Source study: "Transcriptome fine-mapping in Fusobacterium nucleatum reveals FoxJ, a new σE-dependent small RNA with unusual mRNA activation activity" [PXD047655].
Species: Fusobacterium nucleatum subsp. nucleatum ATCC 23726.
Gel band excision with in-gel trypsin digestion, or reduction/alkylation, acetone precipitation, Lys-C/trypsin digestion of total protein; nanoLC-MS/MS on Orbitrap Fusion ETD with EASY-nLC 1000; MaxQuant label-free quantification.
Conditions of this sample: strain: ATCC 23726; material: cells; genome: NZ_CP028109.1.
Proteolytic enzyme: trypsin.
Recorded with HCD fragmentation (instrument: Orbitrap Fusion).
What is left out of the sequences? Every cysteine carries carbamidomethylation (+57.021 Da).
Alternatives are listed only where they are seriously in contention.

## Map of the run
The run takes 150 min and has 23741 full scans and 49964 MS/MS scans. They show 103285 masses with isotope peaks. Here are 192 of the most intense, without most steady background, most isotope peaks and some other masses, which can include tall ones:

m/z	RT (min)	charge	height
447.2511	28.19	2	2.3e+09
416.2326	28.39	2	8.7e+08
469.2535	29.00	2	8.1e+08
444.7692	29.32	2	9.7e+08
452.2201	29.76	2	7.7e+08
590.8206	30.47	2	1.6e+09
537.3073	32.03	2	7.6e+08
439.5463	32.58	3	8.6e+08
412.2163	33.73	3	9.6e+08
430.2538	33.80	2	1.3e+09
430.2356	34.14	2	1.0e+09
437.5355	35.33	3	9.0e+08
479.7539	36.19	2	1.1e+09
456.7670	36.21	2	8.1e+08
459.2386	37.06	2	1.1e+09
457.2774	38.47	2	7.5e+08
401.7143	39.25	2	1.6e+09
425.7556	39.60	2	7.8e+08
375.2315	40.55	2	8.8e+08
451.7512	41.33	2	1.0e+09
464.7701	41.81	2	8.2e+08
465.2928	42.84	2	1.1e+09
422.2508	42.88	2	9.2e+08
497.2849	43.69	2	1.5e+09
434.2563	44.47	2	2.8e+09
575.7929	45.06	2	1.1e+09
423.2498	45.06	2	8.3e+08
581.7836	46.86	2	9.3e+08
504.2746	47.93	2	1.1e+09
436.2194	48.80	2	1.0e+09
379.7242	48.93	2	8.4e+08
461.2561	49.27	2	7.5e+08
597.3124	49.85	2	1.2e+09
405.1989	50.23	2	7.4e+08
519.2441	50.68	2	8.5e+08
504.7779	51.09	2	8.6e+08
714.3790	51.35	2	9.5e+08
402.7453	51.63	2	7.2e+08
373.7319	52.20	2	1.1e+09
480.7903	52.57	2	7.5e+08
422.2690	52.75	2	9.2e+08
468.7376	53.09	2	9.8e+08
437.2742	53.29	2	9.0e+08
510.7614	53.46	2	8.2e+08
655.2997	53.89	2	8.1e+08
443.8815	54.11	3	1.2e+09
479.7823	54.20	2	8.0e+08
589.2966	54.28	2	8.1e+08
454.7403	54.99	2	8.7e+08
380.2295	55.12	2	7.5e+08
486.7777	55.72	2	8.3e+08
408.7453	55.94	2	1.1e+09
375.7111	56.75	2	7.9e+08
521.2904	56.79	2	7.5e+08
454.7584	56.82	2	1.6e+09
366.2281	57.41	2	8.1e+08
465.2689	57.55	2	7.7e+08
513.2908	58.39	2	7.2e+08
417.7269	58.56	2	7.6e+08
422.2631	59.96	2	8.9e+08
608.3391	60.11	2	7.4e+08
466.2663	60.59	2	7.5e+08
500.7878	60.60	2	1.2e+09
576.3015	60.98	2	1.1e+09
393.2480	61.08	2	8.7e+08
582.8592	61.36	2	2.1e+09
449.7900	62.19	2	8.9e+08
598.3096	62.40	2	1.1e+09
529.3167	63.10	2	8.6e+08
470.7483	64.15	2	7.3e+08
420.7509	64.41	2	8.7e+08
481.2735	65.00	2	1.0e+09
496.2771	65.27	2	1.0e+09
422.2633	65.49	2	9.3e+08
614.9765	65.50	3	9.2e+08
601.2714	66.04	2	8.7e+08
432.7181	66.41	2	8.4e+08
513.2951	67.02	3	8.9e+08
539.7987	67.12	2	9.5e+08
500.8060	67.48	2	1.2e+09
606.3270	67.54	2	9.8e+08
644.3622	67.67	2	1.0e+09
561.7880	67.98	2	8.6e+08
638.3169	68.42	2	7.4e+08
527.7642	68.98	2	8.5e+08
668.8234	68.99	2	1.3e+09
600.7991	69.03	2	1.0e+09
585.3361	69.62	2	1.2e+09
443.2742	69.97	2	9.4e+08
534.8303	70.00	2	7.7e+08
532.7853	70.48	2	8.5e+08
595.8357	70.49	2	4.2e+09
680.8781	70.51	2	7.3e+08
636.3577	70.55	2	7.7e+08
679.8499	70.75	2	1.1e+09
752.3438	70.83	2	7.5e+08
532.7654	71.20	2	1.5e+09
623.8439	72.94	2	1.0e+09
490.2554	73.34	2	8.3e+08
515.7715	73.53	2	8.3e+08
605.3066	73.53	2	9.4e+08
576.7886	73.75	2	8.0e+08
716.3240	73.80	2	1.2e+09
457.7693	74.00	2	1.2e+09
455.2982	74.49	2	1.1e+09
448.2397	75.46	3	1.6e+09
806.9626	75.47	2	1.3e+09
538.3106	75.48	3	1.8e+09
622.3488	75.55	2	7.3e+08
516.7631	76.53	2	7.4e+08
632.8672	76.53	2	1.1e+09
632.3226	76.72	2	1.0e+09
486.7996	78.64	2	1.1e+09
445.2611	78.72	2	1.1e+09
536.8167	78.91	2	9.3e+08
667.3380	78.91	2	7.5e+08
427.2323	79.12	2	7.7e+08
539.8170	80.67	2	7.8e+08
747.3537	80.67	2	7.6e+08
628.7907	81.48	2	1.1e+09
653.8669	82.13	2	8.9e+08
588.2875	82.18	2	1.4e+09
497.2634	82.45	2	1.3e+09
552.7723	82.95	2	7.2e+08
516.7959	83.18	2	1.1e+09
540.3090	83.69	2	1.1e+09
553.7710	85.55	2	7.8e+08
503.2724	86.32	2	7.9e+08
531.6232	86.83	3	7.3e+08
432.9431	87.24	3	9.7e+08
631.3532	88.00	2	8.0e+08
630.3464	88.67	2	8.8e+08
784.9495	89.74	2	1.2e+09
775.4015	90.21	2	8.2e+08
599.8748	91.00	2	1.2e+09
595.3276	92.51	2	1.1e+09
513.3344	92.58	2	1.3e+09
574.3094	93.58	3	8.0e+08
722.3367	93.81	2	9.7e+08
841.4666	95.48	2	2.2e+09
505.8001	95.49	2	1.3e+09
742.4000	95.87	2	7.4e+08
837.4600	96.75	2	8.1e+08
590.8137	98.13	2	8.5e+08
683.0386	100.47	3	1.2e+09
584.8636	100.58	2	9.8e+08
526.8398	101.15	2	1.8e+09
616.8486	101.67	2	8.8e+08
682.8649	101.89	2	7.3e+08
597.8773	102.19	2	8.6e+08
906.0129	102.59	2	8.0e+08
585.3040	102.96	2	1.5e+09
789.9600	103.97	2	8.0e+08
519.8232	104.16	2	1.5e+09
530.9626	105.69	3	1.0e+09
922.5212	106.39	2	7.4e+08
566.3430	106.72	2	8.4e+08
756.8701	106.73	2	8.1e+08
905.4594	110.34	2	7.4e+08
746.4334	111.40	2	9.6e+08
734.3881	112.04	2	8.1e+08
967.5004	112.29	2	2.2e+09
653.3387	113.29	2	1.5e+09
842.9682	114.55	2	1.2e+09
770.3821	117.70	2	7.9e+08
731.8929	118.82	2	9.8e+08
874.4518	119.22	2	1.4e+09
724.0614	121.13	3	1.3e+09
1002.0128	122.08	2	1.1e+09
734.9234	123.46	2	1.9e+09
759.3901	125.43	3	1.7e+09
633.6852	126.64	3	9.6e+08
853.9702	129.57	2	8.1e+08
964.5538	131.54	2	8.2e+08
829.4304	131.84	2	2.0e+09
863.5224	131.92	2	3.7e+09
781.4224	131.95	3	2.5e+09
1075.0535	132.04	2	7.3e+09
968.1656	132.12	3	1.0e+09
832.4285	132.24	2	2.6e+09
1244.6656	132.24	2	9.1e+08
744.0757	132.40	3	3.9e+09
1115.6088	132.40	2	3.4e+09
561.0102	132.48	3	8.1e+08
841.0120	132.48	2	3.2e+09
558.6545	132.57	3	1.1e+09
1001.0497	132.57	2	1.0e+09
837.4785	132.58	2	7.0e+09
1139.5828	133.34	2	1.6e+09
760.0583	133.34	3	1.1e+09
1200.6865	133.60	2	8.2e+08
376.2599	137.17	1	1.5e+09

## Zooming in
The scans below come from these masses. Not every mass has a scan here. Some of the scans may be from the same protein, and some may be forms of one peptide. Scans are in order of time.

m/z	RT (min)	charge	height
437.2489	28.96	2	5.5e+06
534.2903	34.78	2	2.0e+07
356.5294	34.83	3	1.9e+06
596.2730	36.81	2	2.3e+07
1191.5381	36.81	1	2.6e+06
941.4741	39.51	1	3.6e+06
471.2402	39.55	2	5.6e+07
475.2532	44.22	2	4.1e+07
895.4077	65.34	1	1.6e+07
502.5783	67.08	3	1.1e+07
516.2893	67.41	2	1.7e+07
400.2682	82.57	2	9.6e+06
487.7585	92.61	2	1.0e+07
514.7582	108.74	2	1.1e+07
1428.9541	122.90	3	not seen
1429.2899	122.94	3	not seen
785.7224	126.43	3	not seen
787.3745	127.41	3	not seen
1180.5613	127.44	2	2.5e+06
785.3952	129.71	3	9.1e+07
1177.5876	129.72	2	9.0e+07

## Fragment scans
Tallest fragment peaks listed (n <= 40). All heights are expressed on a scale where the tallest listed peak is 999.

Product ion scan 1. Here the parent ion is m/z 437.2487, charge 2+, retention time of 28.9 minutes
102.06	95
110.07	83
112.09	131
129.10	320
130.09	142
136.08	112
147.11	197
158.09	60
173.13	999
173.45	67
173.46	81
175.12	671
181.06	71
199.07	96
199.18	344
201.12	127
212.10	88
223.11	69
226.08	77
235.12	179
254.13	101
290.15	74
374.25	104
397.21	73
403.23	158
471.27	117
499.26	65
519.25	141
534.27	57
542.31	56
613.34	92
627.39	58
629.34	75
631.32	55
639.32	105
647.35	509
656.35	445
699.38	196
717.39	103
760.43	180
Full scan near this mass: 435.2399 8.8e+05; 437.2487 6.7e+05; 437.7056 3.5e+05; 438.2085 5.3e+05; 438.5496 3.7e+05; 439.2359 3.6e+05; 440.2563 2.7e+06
Suggested sequence: SLNRIDR
ID confidence: very likely
From: WGR domain protein (HMPREF0397_0195, D5RAG0)
Explained peaks:
102.06	95	none
110.07	83	none
112.09	131	imm R-17
129.10	320	none
130.09	142	none
136.08	112	none
147.11	197	none
158.09	60	y1-17
173.13	999	a2
173.45	67	none
173.46	81	none
175.12	671	y1
181.06	71	none
199.07	96	none
199.18	344	none
201.12	127	b2
212.10	88	none
223.11	69	none
226.08	77	none
235.12	179	none
254.13	101	none
290.15	74	y2
374.25	104	none
397.21	73	none
403.23	158	y3
471.27	117	b4
499.26	65	NRID internal
519.25	141	none
534.27	57	none
542.31	56	y4-17
613.34	92	none
627.39	58	none
629.34	75	none
631.32	55	none
639.32	105	none
647.35	509	none
656.35	445	y5-17
699.38	196	b6
717.39	103	none
760.43	180	none

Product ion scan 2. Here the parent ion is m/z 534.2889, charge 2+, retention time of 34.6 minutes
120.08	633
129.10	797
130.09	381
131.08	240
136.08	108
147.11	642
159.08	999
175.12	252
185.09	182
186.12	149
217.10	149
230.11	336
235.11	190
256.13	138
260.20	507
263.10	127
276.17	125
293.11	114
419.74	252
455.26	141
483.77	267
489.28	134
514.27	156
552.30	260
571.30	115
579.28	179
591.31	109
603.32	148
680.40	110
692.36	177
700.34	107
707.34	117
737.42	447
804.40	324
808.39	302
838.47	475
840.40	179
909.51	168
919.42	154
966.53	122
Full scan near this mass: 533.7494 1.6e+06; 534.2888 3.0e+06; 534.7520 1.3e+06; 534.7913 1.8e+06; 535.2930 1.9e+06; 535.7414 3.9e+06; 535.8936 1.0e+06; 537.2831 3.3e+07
Suggested sequence: TGATGKYEIK
ID confidence: near certain
From: WGR domain protein (HMPREF0397_0195, D5RAG0)
Explained peaks:
120.08	633	none
129.10	797	y1-18
130.09	381	y1-17
131.08	240	a2
136.08	108	imm Y
147.11	642	y1
159.08	999	b2
175.12	252	none
185.09	182	none
186.12	149	GK internal
217.10	149	none
230.11	336	b3
235.11	190	none
256.13	138	none
260.20	507	y2
263.10	127	none
276.17	125	none
293.11	114	YE internal
419.74	252	y7(2+)
455.26	141	y8(2+)
483.77	267	y9(2+)
489.28	134	none
514.27	156	none
552.30	260	y4
571.30	115	none
579.28	179	none
591.31	109	none
603.32	148	none
680.40	110	y5
692.36	177	none
700.34	107	none
707.34	117	none
737.42	447	y6
804.40	324	none
808.39	302	b8
838.47	475	y7
840.40	179	none
909.51	168	y8
919.42	154	none
966.53	122	y9

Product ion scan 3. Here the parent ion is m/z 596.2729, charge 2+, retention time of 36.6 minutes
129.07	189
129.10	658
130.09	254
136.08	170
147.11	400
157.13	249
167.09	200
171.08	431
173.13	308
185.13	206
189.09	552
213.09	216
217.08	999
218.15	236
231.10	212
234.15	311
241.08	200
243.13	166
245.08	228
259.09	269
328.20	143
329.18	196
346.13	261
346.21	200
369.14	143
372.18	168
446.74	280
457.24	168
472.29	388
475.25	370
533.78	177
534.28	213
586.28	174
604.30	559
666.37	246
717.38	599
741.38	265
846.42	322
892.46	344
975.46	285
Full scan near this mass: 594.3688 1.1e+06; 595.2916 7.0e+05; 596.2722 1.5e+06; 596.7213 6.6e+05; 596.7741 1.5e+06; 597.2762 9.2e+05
Suggested sequence: TDEELEEQAK
ID confidence: near certain
From: WGR domain protein (HMPREF0397_0195, D5RAG0)
Explained peaks:
129.07	189	none
129.10	658	y1-18
130.09	254	y1-17
136.08	170	none
147.11	400	y1
157.13	249	none
167.09	200	none
171.08	431	none
173.13	308	none
185.13	206	none
189.09	552	a2
213.09	216	none
217.08	999	b2
218.15	236	y2
231.10	212	EE-28 internal
234.15	311	none
241.08	200	EE-18 internal
243.13	166	EL internal
245.08	228	DE internal
259.09	269	EE internal
328.20	143	y3-18
329.18	196	y3-17
346.13	261	b3
346.21	200	y3
369.14	143	none
372.18	168	EEL internal
446.74	280	none
457.24	168	y4-18
472.29	388	none
475.25	370	y4
533.78	177	none
534.28	213	none
586.28	174	y5-18
604.30	559	y5
666.37	246	none
717.38	599	y6
741.38	265	none
846.42	322	y7
892.46	344	none
975.46	285	y8

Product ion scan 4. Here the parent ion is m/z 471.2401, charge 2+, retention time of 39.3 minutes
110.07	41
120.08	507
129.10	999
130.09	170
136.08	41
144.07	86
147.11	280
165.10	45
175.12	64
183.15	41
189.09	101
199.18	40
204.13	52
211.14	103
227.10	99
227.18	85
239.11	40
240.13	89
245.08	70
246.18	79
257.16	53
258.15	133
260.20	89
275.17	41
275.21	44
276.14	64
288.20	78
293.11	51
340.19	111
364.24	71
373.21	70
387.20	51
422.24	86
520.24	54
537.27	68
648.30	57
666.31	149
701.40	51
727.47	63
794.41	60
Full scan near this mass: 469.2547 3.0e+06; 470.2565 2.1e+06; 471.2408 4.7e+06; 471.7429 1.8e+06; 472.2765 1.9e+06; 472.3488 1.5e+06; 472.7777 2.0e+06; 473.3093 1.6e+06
Suggested sequence: FKEDFQK
ID confidence: near certain
From: WGR domain protein (HMPREF0397_0195, D5RAG0)
Explained peaks:
110.07	41	none
120.08	507	imm F
129.10	999	y1-18
130.09	170	y1-17
136.08	41	none
144.07	86	none
147.11	280	y1
165.10	45	none
175.12	64	none
183.15	41	none
189.09	101	none
199.18	40	none
204.13	52	none
211.14	103	none
227.10	99	none
227.18	85	none
239.11	40	none
240.13	89	none
245.08	70	none
246.18	79	none
257.16	53	y2-18
258.15	133	y2-17
260.20	89	none
275.17	41	y2
275.21	44	none
276.14	64	none
288.20	78	none
293.11	51	none
340.19	111	none
364.24	71	none
373.21	70	none
387.20	51	b3-18
422.24	86	y3
520.24	54	b4
537.27	68	y4
648.30	57	y5-18
666.31	149	y5
701.40	51	none
727.47	63	none
794.41	60	y6

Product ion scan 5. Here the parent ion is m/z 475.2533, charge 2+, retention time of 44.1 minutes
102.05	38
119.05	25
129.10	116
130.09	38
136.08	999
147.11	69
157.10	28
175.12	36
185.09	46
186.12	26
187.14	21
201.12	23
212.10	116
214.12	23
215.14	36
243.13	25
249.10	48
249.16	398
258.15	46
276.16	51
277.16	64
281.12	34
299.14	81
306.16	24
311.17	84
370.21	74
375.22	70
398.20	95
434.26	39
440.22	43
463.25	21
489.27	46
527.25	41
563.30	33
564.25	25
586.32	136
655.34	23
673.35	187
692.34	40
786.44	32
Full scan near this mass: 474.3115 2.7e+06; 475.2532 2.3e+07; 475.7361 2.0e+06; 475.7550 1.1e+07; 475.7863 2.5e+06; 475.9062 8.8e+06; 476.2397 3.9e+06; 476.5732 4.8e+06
Suggested sequence: YLSPNVEK
ID confidence: near certain
From: WGR domain protein (HMPREF0397_0195, D5RAG0)
Explained peaks:
102.05	38	imm E
119.05	25	none
129.10	116	y1-18
130.09	38	y1-17
136.08	999	imm Y
147.11	69	y1
157.10	28	SP-28 internal
175.12	36	none
185.09	46	SP internal
186.12	26	NV-28 internal
187.14	21	none
201.12	23	LS internal
212.10	116	PN internal
214.12	23	NV internal
215.14	36	none
243.13	25	none
249.10	48	none
249.16	398	a2
258.15	46	y2-18
276.16	51	y2
277.16	64	b2
281.12	34	SPN-18 internal
299.14	81	SPN internal
306.16	24	none
311.17	84	PNV internal
370.21	74	none
375.22	70	y3
398.20	95	SPNV internal
434.26	39	none
440.22	43	PNVE internal
463.25	21	none
489.27	46	y4
527.25	41	none
563.30	33	none
564.25	25	none
586.32	136	y5
655.34	23	y6-18
673.35	187	y6
692.34	40	none
786.44	32	y7

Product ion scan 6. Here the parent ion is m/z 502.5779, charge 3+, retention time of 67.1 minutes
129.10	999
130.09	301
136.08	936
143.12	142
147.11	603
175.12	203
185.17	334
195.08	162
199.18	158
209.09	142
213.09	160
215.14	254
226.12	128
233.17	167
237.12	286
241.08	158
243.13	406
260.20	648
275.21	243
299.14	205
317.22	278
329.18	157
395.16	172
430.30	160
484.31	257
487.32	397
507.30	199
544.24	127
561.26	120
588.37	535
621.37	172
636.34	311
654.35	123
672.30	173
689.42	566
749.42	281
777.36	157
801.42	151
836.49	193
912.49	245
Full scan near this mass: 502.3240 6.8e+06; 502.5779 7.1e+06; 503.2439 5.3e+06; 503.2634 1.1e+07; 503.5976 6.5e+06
Suggested sequence: EEATYYIETMKK
ID confidence: near certain
From: WGR domain protein (HMPREF0397_0195, D5RAG0)
Explained peaks:
129.10	999	y1-18
130.09	301	y1-17
136.08	936	imm Y
143.12	142	none
147.11	603	y1
175.12	203	none
185.17	334	none
195.08	162	none
199.18	158	none
209.09	142	none
213.09	160	none
215.14	254	none
226.12	128	none
233.17	167	none
237.12	286	none
241.08	158	b2-18
243.13	406	none
260.20	648	none
275.21	243	y2
299.14	205	none
317.22	278	none
329.18	157	none
395.16	172	none
430.30	160	none
484.31	257	none
487.32	397	none
507.30	199	y4
544.24	127	none
561.26	120	none
588.37	535	none
621.37	172	none
636.34	311	y5
654.35	123	none
672.30	173	none
689.42	566	none
749.42	281	y6
777.36	157	none
801.42	151	none
836.49	193	none
912.49	245	y7

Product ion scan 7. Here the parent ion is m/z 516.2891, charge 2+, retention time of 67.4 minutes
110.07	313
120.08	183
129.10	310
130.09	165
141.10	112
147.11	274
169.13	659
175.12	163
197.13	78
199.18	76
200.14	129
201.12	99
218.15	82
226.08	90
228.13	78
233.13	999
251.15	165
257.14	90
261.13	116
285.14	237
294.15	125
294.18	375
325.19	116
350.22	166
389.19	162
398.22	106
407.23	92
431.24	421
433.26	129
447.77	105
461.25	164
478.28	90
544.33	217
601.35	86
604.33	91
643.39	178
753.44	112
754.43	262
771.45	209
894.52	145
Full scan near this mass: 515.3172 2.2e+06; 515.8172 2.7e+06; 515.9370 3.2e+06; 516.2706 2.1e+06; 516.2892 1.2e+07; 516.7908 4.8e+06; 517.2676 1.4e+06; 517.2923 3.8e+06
Suggested sequence: M[+15.9949]IQVLHFK
ID confidence: near certain
From: WGR domain protein (HMPREF0397_0195, D5RAG0)
Explained peaks:
110.07	313	imm H
120.08	183	imm F
129.10	310	y1-18
130.09	165	y1-17
141.10	112	none
147.11	274	y1
169.13	659	none
175.12	163	none
197.13	78	b2-64
199.18	76	none
200.14	129	QV-28 internal
201.12	99	none
218.15	82	none
226.08	90	none
228.13	78	QV internal
233.13	999	a2
251.15	165	LH internal
257.14	90	HF-28 internal
261.13	116	b2
285.14	237	HF internal
294.15	125	none
294.18	375	y2
325.19	116	b3-64
350.22	166	VLH internal
389.19	162	b3
398.22	106	LHF internal
407.23	92	none
431.24	421	y3
433.26	129	none
447.77	105	none
461.25	164	none
478.28	90	QVLH internal
544.33	217	y4
601.35	86	none
604.33	91	none
643.39	178	y5
753.44	112	none
754.43	262	y6-17
771.45	209	y6
894.52	145	none

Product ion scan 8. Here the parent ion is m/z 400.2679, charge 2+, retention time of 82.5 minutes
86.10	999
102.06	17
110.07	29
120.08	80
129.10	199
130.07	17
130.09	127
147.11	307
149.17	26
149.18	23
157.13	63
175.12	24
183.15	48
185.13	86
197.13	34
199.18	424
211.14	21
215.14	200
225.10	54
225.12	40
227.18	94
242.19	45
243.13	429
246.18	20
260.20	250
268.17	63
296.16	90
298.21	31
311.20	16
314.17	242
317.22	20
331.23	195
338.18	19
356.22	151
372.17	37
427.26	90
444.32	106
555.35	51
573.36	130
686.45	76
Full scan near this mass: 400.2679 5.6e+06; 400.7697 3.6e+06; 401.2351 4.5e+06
Suggested sequence: LLELALK
ID confidence: very likely
Lower-ranked matches: LLELAIK (long shot)
I/L variants: identical fragment masses.
From: WGR domain protein (HMPREF0397_0195, D5RAG0)
Explained peaks, assuming the first:
86.10	999	imm L/I
102.06	17	imm E
110.07	29	none
120.08	80	none
129.10	199	y1-18
130.07	17	none
130.09	127	y1-17
147.11	307	y1
149.17	26	none
149.18	23	none
157.13	63	LA-28 internal
175.12	24	none
183.15	48	none
185.13	86	LA internal
197.13	34	none
199.18	424	a2
211.14	21	none
215.14	200	LE-28 internal
225.10	54	none
225.12	40	LE-18 internal
227.18	94	b2
242.19	45	y2-18
243.13	429	LE internal
246.18	20	none
260.20	250	y2
268.17	63	none
296.16	90	ELA-18 internal
298.21	31	LAL internal
311.20	16	none
314.17	242	ELA internal
317.22	20	none
331.23	195	y3
338.18	19	none
356.22	151	b3
372.17	37	none
427.26	90	LELA internal
444.32	106	y4
555.35	51	y5-18
573.36	130	y5
686.45	76	y6

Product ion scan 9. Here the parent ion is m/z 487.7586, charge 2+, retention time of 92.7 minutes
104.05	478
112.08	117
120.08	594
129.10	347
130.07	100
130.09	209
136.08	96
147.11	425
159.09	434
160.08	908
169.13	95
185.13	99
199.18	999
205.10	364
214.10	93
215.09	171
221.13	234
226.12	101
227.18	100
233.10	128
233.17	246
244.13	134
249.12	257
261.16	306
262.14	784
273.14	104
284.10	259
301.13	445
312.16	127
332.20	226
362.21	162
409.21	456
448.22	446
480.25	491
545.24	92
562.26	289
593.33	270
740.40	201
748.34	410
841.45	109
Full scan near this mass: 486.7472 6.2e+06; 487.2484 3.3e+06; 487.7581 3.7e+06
Suggested sequence: LIWNWDK
ID confidence: near certain
From: WGR domain protein (HMPREF0397_0195, D5RAG0)
Explained peaks:
104.05	478	none
112.08	117	none
120.08	594	none
129.10	347	y1-18
130.07	100	none
130.09	209	y1-17
136.08	96	none
147.11	425	y1
159.09	434	imm W
160.08	908	none
169.13	95	none
185.13	99	none
199.18	999	a2
205.10	364	none
214.10	93	none
215.09	171	none
221.13	234	none
226.12	101	none
227.18	100	b2
233.10	128	none
233.17	246	none
244.13	134	y2-18
249.12	257	none
261.16	306	none
262.14	784	y2
273.14	104	none
284.10	259	none
301.13	445	none
312.16	127	none
332.20	226	none
362.21	162	none
409.21	456	none
448.22	446	y3
480.25	491	none
545.24	92	y4-17
562.26	289	y4
593.33	270	none
740.40	201	none
748.34	410	y5
841.45	109	none
Probably mixed in: MTFLAFDK, 2+, precursor 486.75. Ions: b2 233.10, y3 409.21, y4 480.25, y5 593.33, y6 740.40, y7 841.45

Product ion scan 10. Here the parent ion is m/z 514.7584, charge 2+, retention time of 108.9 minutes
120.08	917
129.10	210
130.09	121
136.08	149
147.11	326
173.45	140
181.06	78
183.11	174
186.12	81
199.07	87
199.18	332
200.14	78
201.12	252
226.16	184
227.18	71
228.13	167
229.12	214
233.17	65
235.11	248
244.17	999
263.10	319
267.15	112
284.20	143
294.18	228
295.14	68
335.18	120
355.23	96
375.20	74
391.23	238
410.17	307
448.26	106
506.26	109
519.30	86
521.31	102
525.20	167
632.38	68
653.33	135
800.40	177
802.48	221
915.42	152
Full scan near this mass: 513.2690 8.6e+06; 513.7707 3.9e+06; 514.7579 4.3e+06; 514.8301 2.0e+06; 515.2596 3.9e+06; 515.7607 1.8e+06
Suggested sequence: IDFFDFPK
ID confidence: near certain
From: WGR domain protein (HMPREF0397_0195, D5RAG0)
Explained peaks:
120.08	917	imm F
129.10	210	y1-18
130.09	121	y1-17
136.08	149	none
147.11	326	y1
173.45	140	none
181.06	78	none
183.11	174	none
186.12	81	none
199.07	87	none
199.18	332	none
200.14	78	none
201.12	252	a2
226.16	184	y2-18
227.18	71	none
228.13	167	none
229.12	214	b2
233.17	65	none
235.11	248	DF-28 internal
244.17	999	y2
263.10	319	DF internal
267.15	112	FF-28 internal
284.20	143	none
294.18	228	none
295.14	68	FF internal
335.18	120	none
355.23	96	none
375.20	74	none
391.23	238	y3
410.17	307	DFF internal
448.26	106	none
506.26	109	y4
519.30	86	none
521.31	102	none
525.20	167	DFFD internal
632.38	68	none
653.33	135	y5
800.40	177	y6
802.48	221	none
915.42	152	y7
Probably mixed in: IIGILALGMK, 2+, precursor 514.83. Ions: b2 227.18, b3 284.20, y3 335.18, y4 448.26, y5 519.30, y6 632.38, y8 802.48

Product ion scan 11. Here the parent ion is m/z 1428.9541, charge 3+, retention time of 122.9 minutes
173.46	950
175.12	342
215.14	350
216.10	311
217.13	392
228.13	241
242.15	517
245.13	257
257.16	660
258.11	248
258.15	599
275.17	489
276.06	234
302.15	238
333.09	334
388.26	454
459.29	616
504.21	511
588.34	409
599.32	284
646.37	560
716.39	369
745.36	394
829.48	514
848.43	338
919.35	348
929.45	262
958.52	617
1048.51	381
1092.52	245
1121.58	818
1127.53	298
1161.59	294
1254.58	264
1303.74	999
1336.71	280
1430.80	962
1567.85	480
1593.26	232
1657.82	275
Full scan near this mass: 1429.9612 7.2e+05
Suggested sequence: KYFLDN[+0.9840]FYYDCGDEEAPFGSDEGNDTLYELQEAIQK
ID confidence: toss-up
Lower-ranked matches: KYFLDNFYYDCGDEEAPFGSDEGNDTLYELQEAIQK with an M+1 precursor (long shot)
Deamidation and a 13C precursor both add about 1 Da.
From: WGR domain protein (HMPREF0397_0195, D5RAG0), if the peptide is right
Explained peaks, assuming the first:
173.46	950	none
175.12	342	none
215.14	350	none
216.10	311	none
217.13	392	none
228.13	241	none
242.15	517	none
245.13	257	none
257.16	660	y2-18
258.11	248	none
258.15	599	y2-17
275.17	489	y2
276.06	234	none
302.15	238	PFG internal
333.09	334	DCG internal
388.26	454	y3
459.29	616	y4
504.21	511	PFGSD internal
588.34	409	y5
599.32	284	none
646.37	560	none
716.39	369	y6
745.36	394	none
829.48	514	y7
848.43	338	none
919.35	348	none
929.45	262	none
958.52	617	y8
1048.51	381	none
1092.52	245	none
1121.58	818	y9
1127.53	298	y20(2+)
1161.59	294	none
1254.58	264	none
1303.74	999	none
1336.71	280	none
1430.80	962	none
1567.85	480	none
1593.26	232	none
1657.82	275	none

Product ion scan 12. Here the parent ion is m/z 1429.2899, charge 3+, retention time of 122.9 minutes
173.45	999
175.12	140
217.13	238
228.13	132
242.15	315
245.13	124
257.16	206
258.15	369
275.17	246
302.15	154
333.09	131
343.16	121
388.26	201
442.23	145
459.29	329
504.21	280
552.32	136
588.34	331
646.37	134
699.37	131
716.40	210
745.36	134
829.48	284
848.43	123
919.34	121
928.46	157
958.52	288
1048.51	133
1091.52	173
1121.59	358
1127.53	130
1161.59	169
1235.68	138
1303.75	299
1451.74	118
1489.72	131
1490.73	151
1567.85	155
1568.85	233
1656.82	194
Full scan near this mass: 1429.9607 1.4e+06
Suggested sequence: KYFLDNFYYDCGDEEAPFGSDEGNDTLYELQEAIQK with an M+2 precursor
ID confidence: very likely
Lower-ranked matches: KYFLDNFYYDCGDEEAPFGSDEGN[+0.9840]DTLYELQEAIQK with an M+1 precursor (long shot)
Deamidation and a 13C precursor both add about 1 Da.
From: WGR domain protein (HMPREF0397_0195, D5RAG0)
Explained peaks, assuming the first:
173.45	999	none
175.12	140	none
217.13	238	none
228.13	132	none
242.15	315	none
245.13	124	none
257.16	206	y2-18
258.15	369	y2-17
275.17	246	y2
302.15	154	PFG internal
333.09	131	DCG internal
343.16	121	LDN internal
388.26	201	y3
442.23	145	LQEA internal
459.29	329	y4
504.21	280	PFGSD internal
552.32	136	b4
588.34	331	y5
646.37	134	none
699.37	131	y6-17
716.40	210	y6
745.36	134	none
829.48	284	y7
848.43	123	none
919.34	121	none
928.46	157	b7
958.52	288	y8
1048.51	133	none
1091.52	173	b8
1121.59	358	y9
1127.53	130	y20(2+)
1161.59	169	none
1235.68	138	none
1303.75	299	none
1451.74	118	none
1489.72	131	none
1490.73	151	none
1567.85	155	none
1568.85	233	none
1656.82	194	none

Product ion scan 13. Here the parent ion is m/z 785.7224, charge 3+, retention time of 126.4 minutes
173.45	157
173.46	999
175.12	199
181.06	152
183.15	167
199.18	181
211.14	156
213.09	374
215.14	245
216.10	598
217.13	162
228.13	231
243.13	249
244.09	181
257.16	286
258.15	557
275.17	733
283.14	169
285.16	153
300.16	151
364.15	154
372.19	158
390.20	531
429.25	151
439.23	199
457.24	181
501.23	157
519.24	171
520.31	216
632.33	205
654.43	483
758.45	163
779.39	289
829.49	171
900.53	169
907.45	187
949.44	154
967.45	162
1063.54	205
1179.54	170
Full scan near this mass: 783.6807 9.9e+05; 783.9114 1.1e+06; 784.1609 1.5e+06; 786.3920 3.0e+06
Suggested sequence: AGATGVFTDFPDLGVQFLEN[+0.9840]QK
ID confidence: very likely
From: glycerophosphodiester phosphodiesterase (glpQ, D5REY0)
Explained peaks:
173.45	157	none
173.46	999	none
175.12	199	none
181.06	152	none
183.15	167	none
199.18	181	none
211.14	156	none
213.09	374	none
215.14	245	none
216.10	598	none
217.13	162	none
228.13	231	none
243.13	249	none
244.09	181	none
257.16	286	y2-18
258.15	557	y2-17
275.17	733	y2
283.14	169	b4-18
285.16	153	GVQ internal
300.16	151	none
364.15	154	FTD internal
372.19	158	y3-18
390.20	531	y3
429.25	151	a6
439.23	199	b6-18
457.24	181	b6
501.23	157	y4-18
519.24	171	y4
520.31	216	none
632.33	205	y5
654.43	483	none
758.45	163	none
779.39	289	y6
829.49	171	none
900.53	169	none
907.45	187	y7
949.44	154	b10-18
967.45	162	b10
1063.54	205	y9
1179.54	170	b12

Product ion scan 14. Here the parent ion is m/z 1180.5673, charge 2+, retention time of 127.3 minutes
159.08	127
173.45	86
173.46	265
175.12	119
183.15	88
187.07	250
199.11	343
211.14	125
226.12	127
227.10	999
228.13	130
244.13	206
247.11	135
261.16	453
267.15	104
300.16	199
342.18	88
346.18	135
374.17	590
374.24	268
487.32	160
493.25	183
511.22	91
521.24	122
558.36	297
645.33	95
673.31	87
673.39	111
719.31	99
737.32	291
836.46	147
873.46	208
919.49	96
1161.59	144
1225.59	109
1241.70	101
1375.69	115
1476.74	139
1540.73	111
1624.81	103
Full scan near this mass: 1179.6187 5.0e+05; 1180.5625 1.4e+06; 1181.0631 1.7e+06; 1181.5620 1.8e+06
Suggested sequence: DALPEFFTDVNQM[+15.9949]YDALLNK
ID confidence: very likely
From: glycerophosphodiester phosphodiesterase (glpQ, D5REY0)
Explained peaks:
159.08	127	a2
173.45	86	none
173.46	265	none
175.12	119	none
183.15	88	none
187.07	250	b2
199.11	343	none
211.14	125	none
226.12	127	none
227.10	999	none
228.13	130	none
244.13	206	y2-17
247.11	135	none
261.16	453	y2
267.15	104	none
300.16	199	b3
342.18	88	none
346.18	135	none
374.17	590	PEF internal
374.24	268	y3
487.32	160	y4
493.25	183	none
511.22	91	FFTD internal
521.24	122	PEFF internal
558.36	297	y5
645.33	95	none
673.31	87	none
673.39	111	y6
719.31	99	none
737.32	291	PEFFTD internal
836.46	147	y7
873.46	208	none
919.49	96	y8-64
1161.59	144	y10-64
1225.59	109	y10
1241.70	101	none
1375.69	115	y12-64
1476.74	139	y13-64
1540.73	111	y13
1624.81	103	none

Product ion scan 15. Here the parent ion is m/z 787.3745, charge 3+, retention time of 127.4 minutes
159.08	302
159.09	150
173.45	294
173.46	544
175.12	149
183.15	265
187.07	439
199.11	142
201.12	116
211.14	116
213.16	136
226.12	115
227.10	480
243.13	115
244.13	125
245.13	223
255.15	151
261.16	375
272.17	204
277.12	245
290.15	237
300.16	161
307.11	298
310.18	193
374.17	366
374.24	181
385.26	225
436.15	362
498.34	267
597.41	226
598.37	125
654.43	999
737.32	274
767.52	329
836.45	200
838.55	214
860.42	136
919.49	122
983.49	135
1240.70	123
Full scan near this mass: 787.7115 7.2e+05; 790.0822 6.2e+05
The same neutral mass as scan 14, in a different charge state and at about the same time. Recurring here: scan 14's b2, b3, y2, y3 and y7.
Suggested sequence: DALPEFFTDVNQM[+15.9949]YDALLNK
ID confidence: very likely
From: glycerophosphodiester phosphodiesterase (glpQ, D5REY0)
Explained peaks:
159.08	302	a2
159.09	150	none
173.45	294	none
173.46	544	none
175.12	149	none
183.15	265	none
187.07	439	b2
199.11	142	none
201.12	116	none
211.14	116	none
213.16	136	none
226.12	115	none
227.10	480	none
243.13	115	none
244.13	125	y2-17
245.13	223	none
255.15	151	none
261.16	375	y2
272.17	204	none
277.12	245	none
290.15	237	none
300.16	161	b3
307.11	298	none
310.18	193	none
374.17	366	none
374.24	181	y3
385.26	225	none
436.15	362	none
498.34	267	none
597.41	226	none
598.37	125	none
654.43	999	none
737.32	274	none
767.52	329	none
836.45	200	y7
838.55	214	none
860.42	136	none
919.49	122	y8-64
983.49	135	y8
1240.70	123	none
Probably mixed in: AAFVNDGTIEVSGEEAIGVILPR, 3+, precursor 786.42. Ions: y1 175.12, y2 272.17, b3 290.15, y3 385.26, y4 498.34, y5 597.41, y6 654.43, y7 767.52, y8 838.55, y12 1240.70

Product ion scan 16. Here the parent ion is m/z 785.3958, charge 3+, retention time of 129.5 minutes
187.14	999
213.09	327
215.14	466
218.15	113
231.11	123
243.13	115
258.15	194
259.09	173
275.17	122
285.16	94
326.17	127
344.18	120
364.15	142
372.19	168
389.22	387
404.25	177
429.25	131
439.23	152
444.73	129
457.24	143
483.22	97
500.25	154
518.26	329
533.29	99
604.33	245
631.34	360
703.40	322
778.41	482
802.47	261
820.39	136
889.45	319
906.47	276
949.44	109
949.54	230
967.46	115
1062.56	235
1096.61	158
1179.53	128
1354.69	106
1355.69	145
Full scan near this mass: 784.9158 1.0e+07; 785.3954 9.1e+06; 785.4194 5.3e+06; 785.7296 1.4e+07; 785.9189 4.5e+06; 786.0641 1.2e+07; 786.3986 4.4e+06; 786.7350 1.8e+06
Relative to scan 13, the neutral mass is about 0.98 Da lighter. The peaks in common include scan 13's b6, b10, b12 and y2. Shifted by that mass: scan 13's y3 to 389.22, y4 to 518.26, y5 to 631.34, y6 to 778.41, y7 to 906.47.
Suggested sequence: AGATGVFTDFPDLGVQFLENQK
ID confidence: near certain
From: glycerophosphodiester phosphodiesterase (glpQ, D5REY0)
Explained peaks:
187.14	999	none
213.09	327	PD internal
215.14	466	LE-28 internal
218.15	113	none
231.11	123	none
243.13	115	LE internal
258.15	194	y2-17
259.09	173	none
275.17	122	y2
285.16	94	GVQ internal
326.17	127	PDL internal
344.18	120	none
364.15	142	FTD internal
372.19	168	y3-17
389.22	387	y3
404.25	177	none
429.25	131	a6
439.23	152	b6-18
444.73	129	y7-18(2+)
457.24	143	b6
483.22	97	none
500.25	154	y4-18
518.26	329	y4
533.29	99	none
604.33	245	none
631.34	360	y5
703.40	322	none
778.41	482	y6
802.47	261	none
820.39	136	b9
889.45	319	y7-17
906.47	276	y7
949.44	109	b10-18
949.54	230	none
967.46	115	b10
1062.56	235	y9
1096.61	158	none
1179.53	128	b12
1354.69	106	none
1355.69	145	none

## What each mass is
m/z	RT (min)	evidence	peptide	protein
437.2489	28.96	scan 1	SLNRIDR	WGR domain protein (D5RAG0)
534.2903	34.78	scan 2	TGATGKYEIK	WGR domain protein (D5RAG0)
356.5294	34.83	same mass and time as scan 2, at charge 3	TGATGKYEIK	WGR domain protein (D5RAG0)
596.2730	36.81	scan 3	TDEELEEQAK	WGR domain protein (D5RAG0)
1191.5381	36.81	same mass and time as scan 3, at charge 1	TDEELEEQAK	WGR domain protein (D5RAG0)
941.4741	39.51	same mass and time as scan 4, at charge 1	FKEDFQK	WGR domain protein (D5RAG0)
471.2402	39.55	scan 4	FKEDFQK	WGR domain protein (D5RAG0)
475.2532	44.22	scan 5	YLSPNVEK	WGR domain protein (D5RAG0)
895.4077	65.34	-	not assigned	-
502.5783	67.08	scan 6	EEATYYIETMKK	WGR domain protein (D5RAG0)
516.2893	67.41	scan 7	M[+15.9949]IQVLHFK	WGR domain protein (D5RAG0)
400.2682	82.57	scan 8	LLELALK	WGR domain protein (D5RAG0)
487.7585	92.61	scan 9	LIWNWDK	WGR domain protein (D5RAG0)
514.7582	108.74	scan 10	IDFFDFPK	WGR domain protein (D5RAG0)
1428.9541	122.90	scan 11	KYFLDN[+0.9840]FYYDCGDEEAPFGSDEGNDTLYELQEAIQK (uncertain)	WGR domain protein (D5RAG0), if the peptide is right
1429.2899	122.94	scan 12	KYFLDNFYYDCGDEEAPFGSDEGNDTLYELQEAIQK with an M+2 precursor	WGR domain protein (D5RAG0)
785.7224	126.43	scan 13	AGATGVFTDFPDLGVQFLEN[+0.9840]QK	glpQ
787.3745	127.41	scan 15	DALPEFFTDVNQM[+15.9949]YDALLNK	glpQ
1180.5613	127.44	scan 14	DALPEFFTDVNQM[+15.9949]YDALLNK	glpQ
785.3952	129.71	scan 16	AGATGVFTDFPDLGVQFLENQK	glpQ
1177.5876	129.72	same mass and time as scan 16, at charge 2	AGATGVFTDFPDLGVQFLENQK	glpQ

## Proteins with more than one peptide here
- Scans 1, 2, 3, 4, 5, 6, 7, 8, 9, 10 and 12: 11 peptides of WGR domain protein (HMPREF0397_0195, D5RAG0). These scans cover residues 1-8, 32-41, 97-132, 136-143, 154-171, 208-221, 225-243 and 248-254 of its 254 residues. Scan 11 may belong here too.
- Scans 13, 14, 15 and 16: 2 peptides of glycerophosphodiester phosphodiesterase (glpQ, D5REY0). These scans cover residues 313-354 of its 357 residues.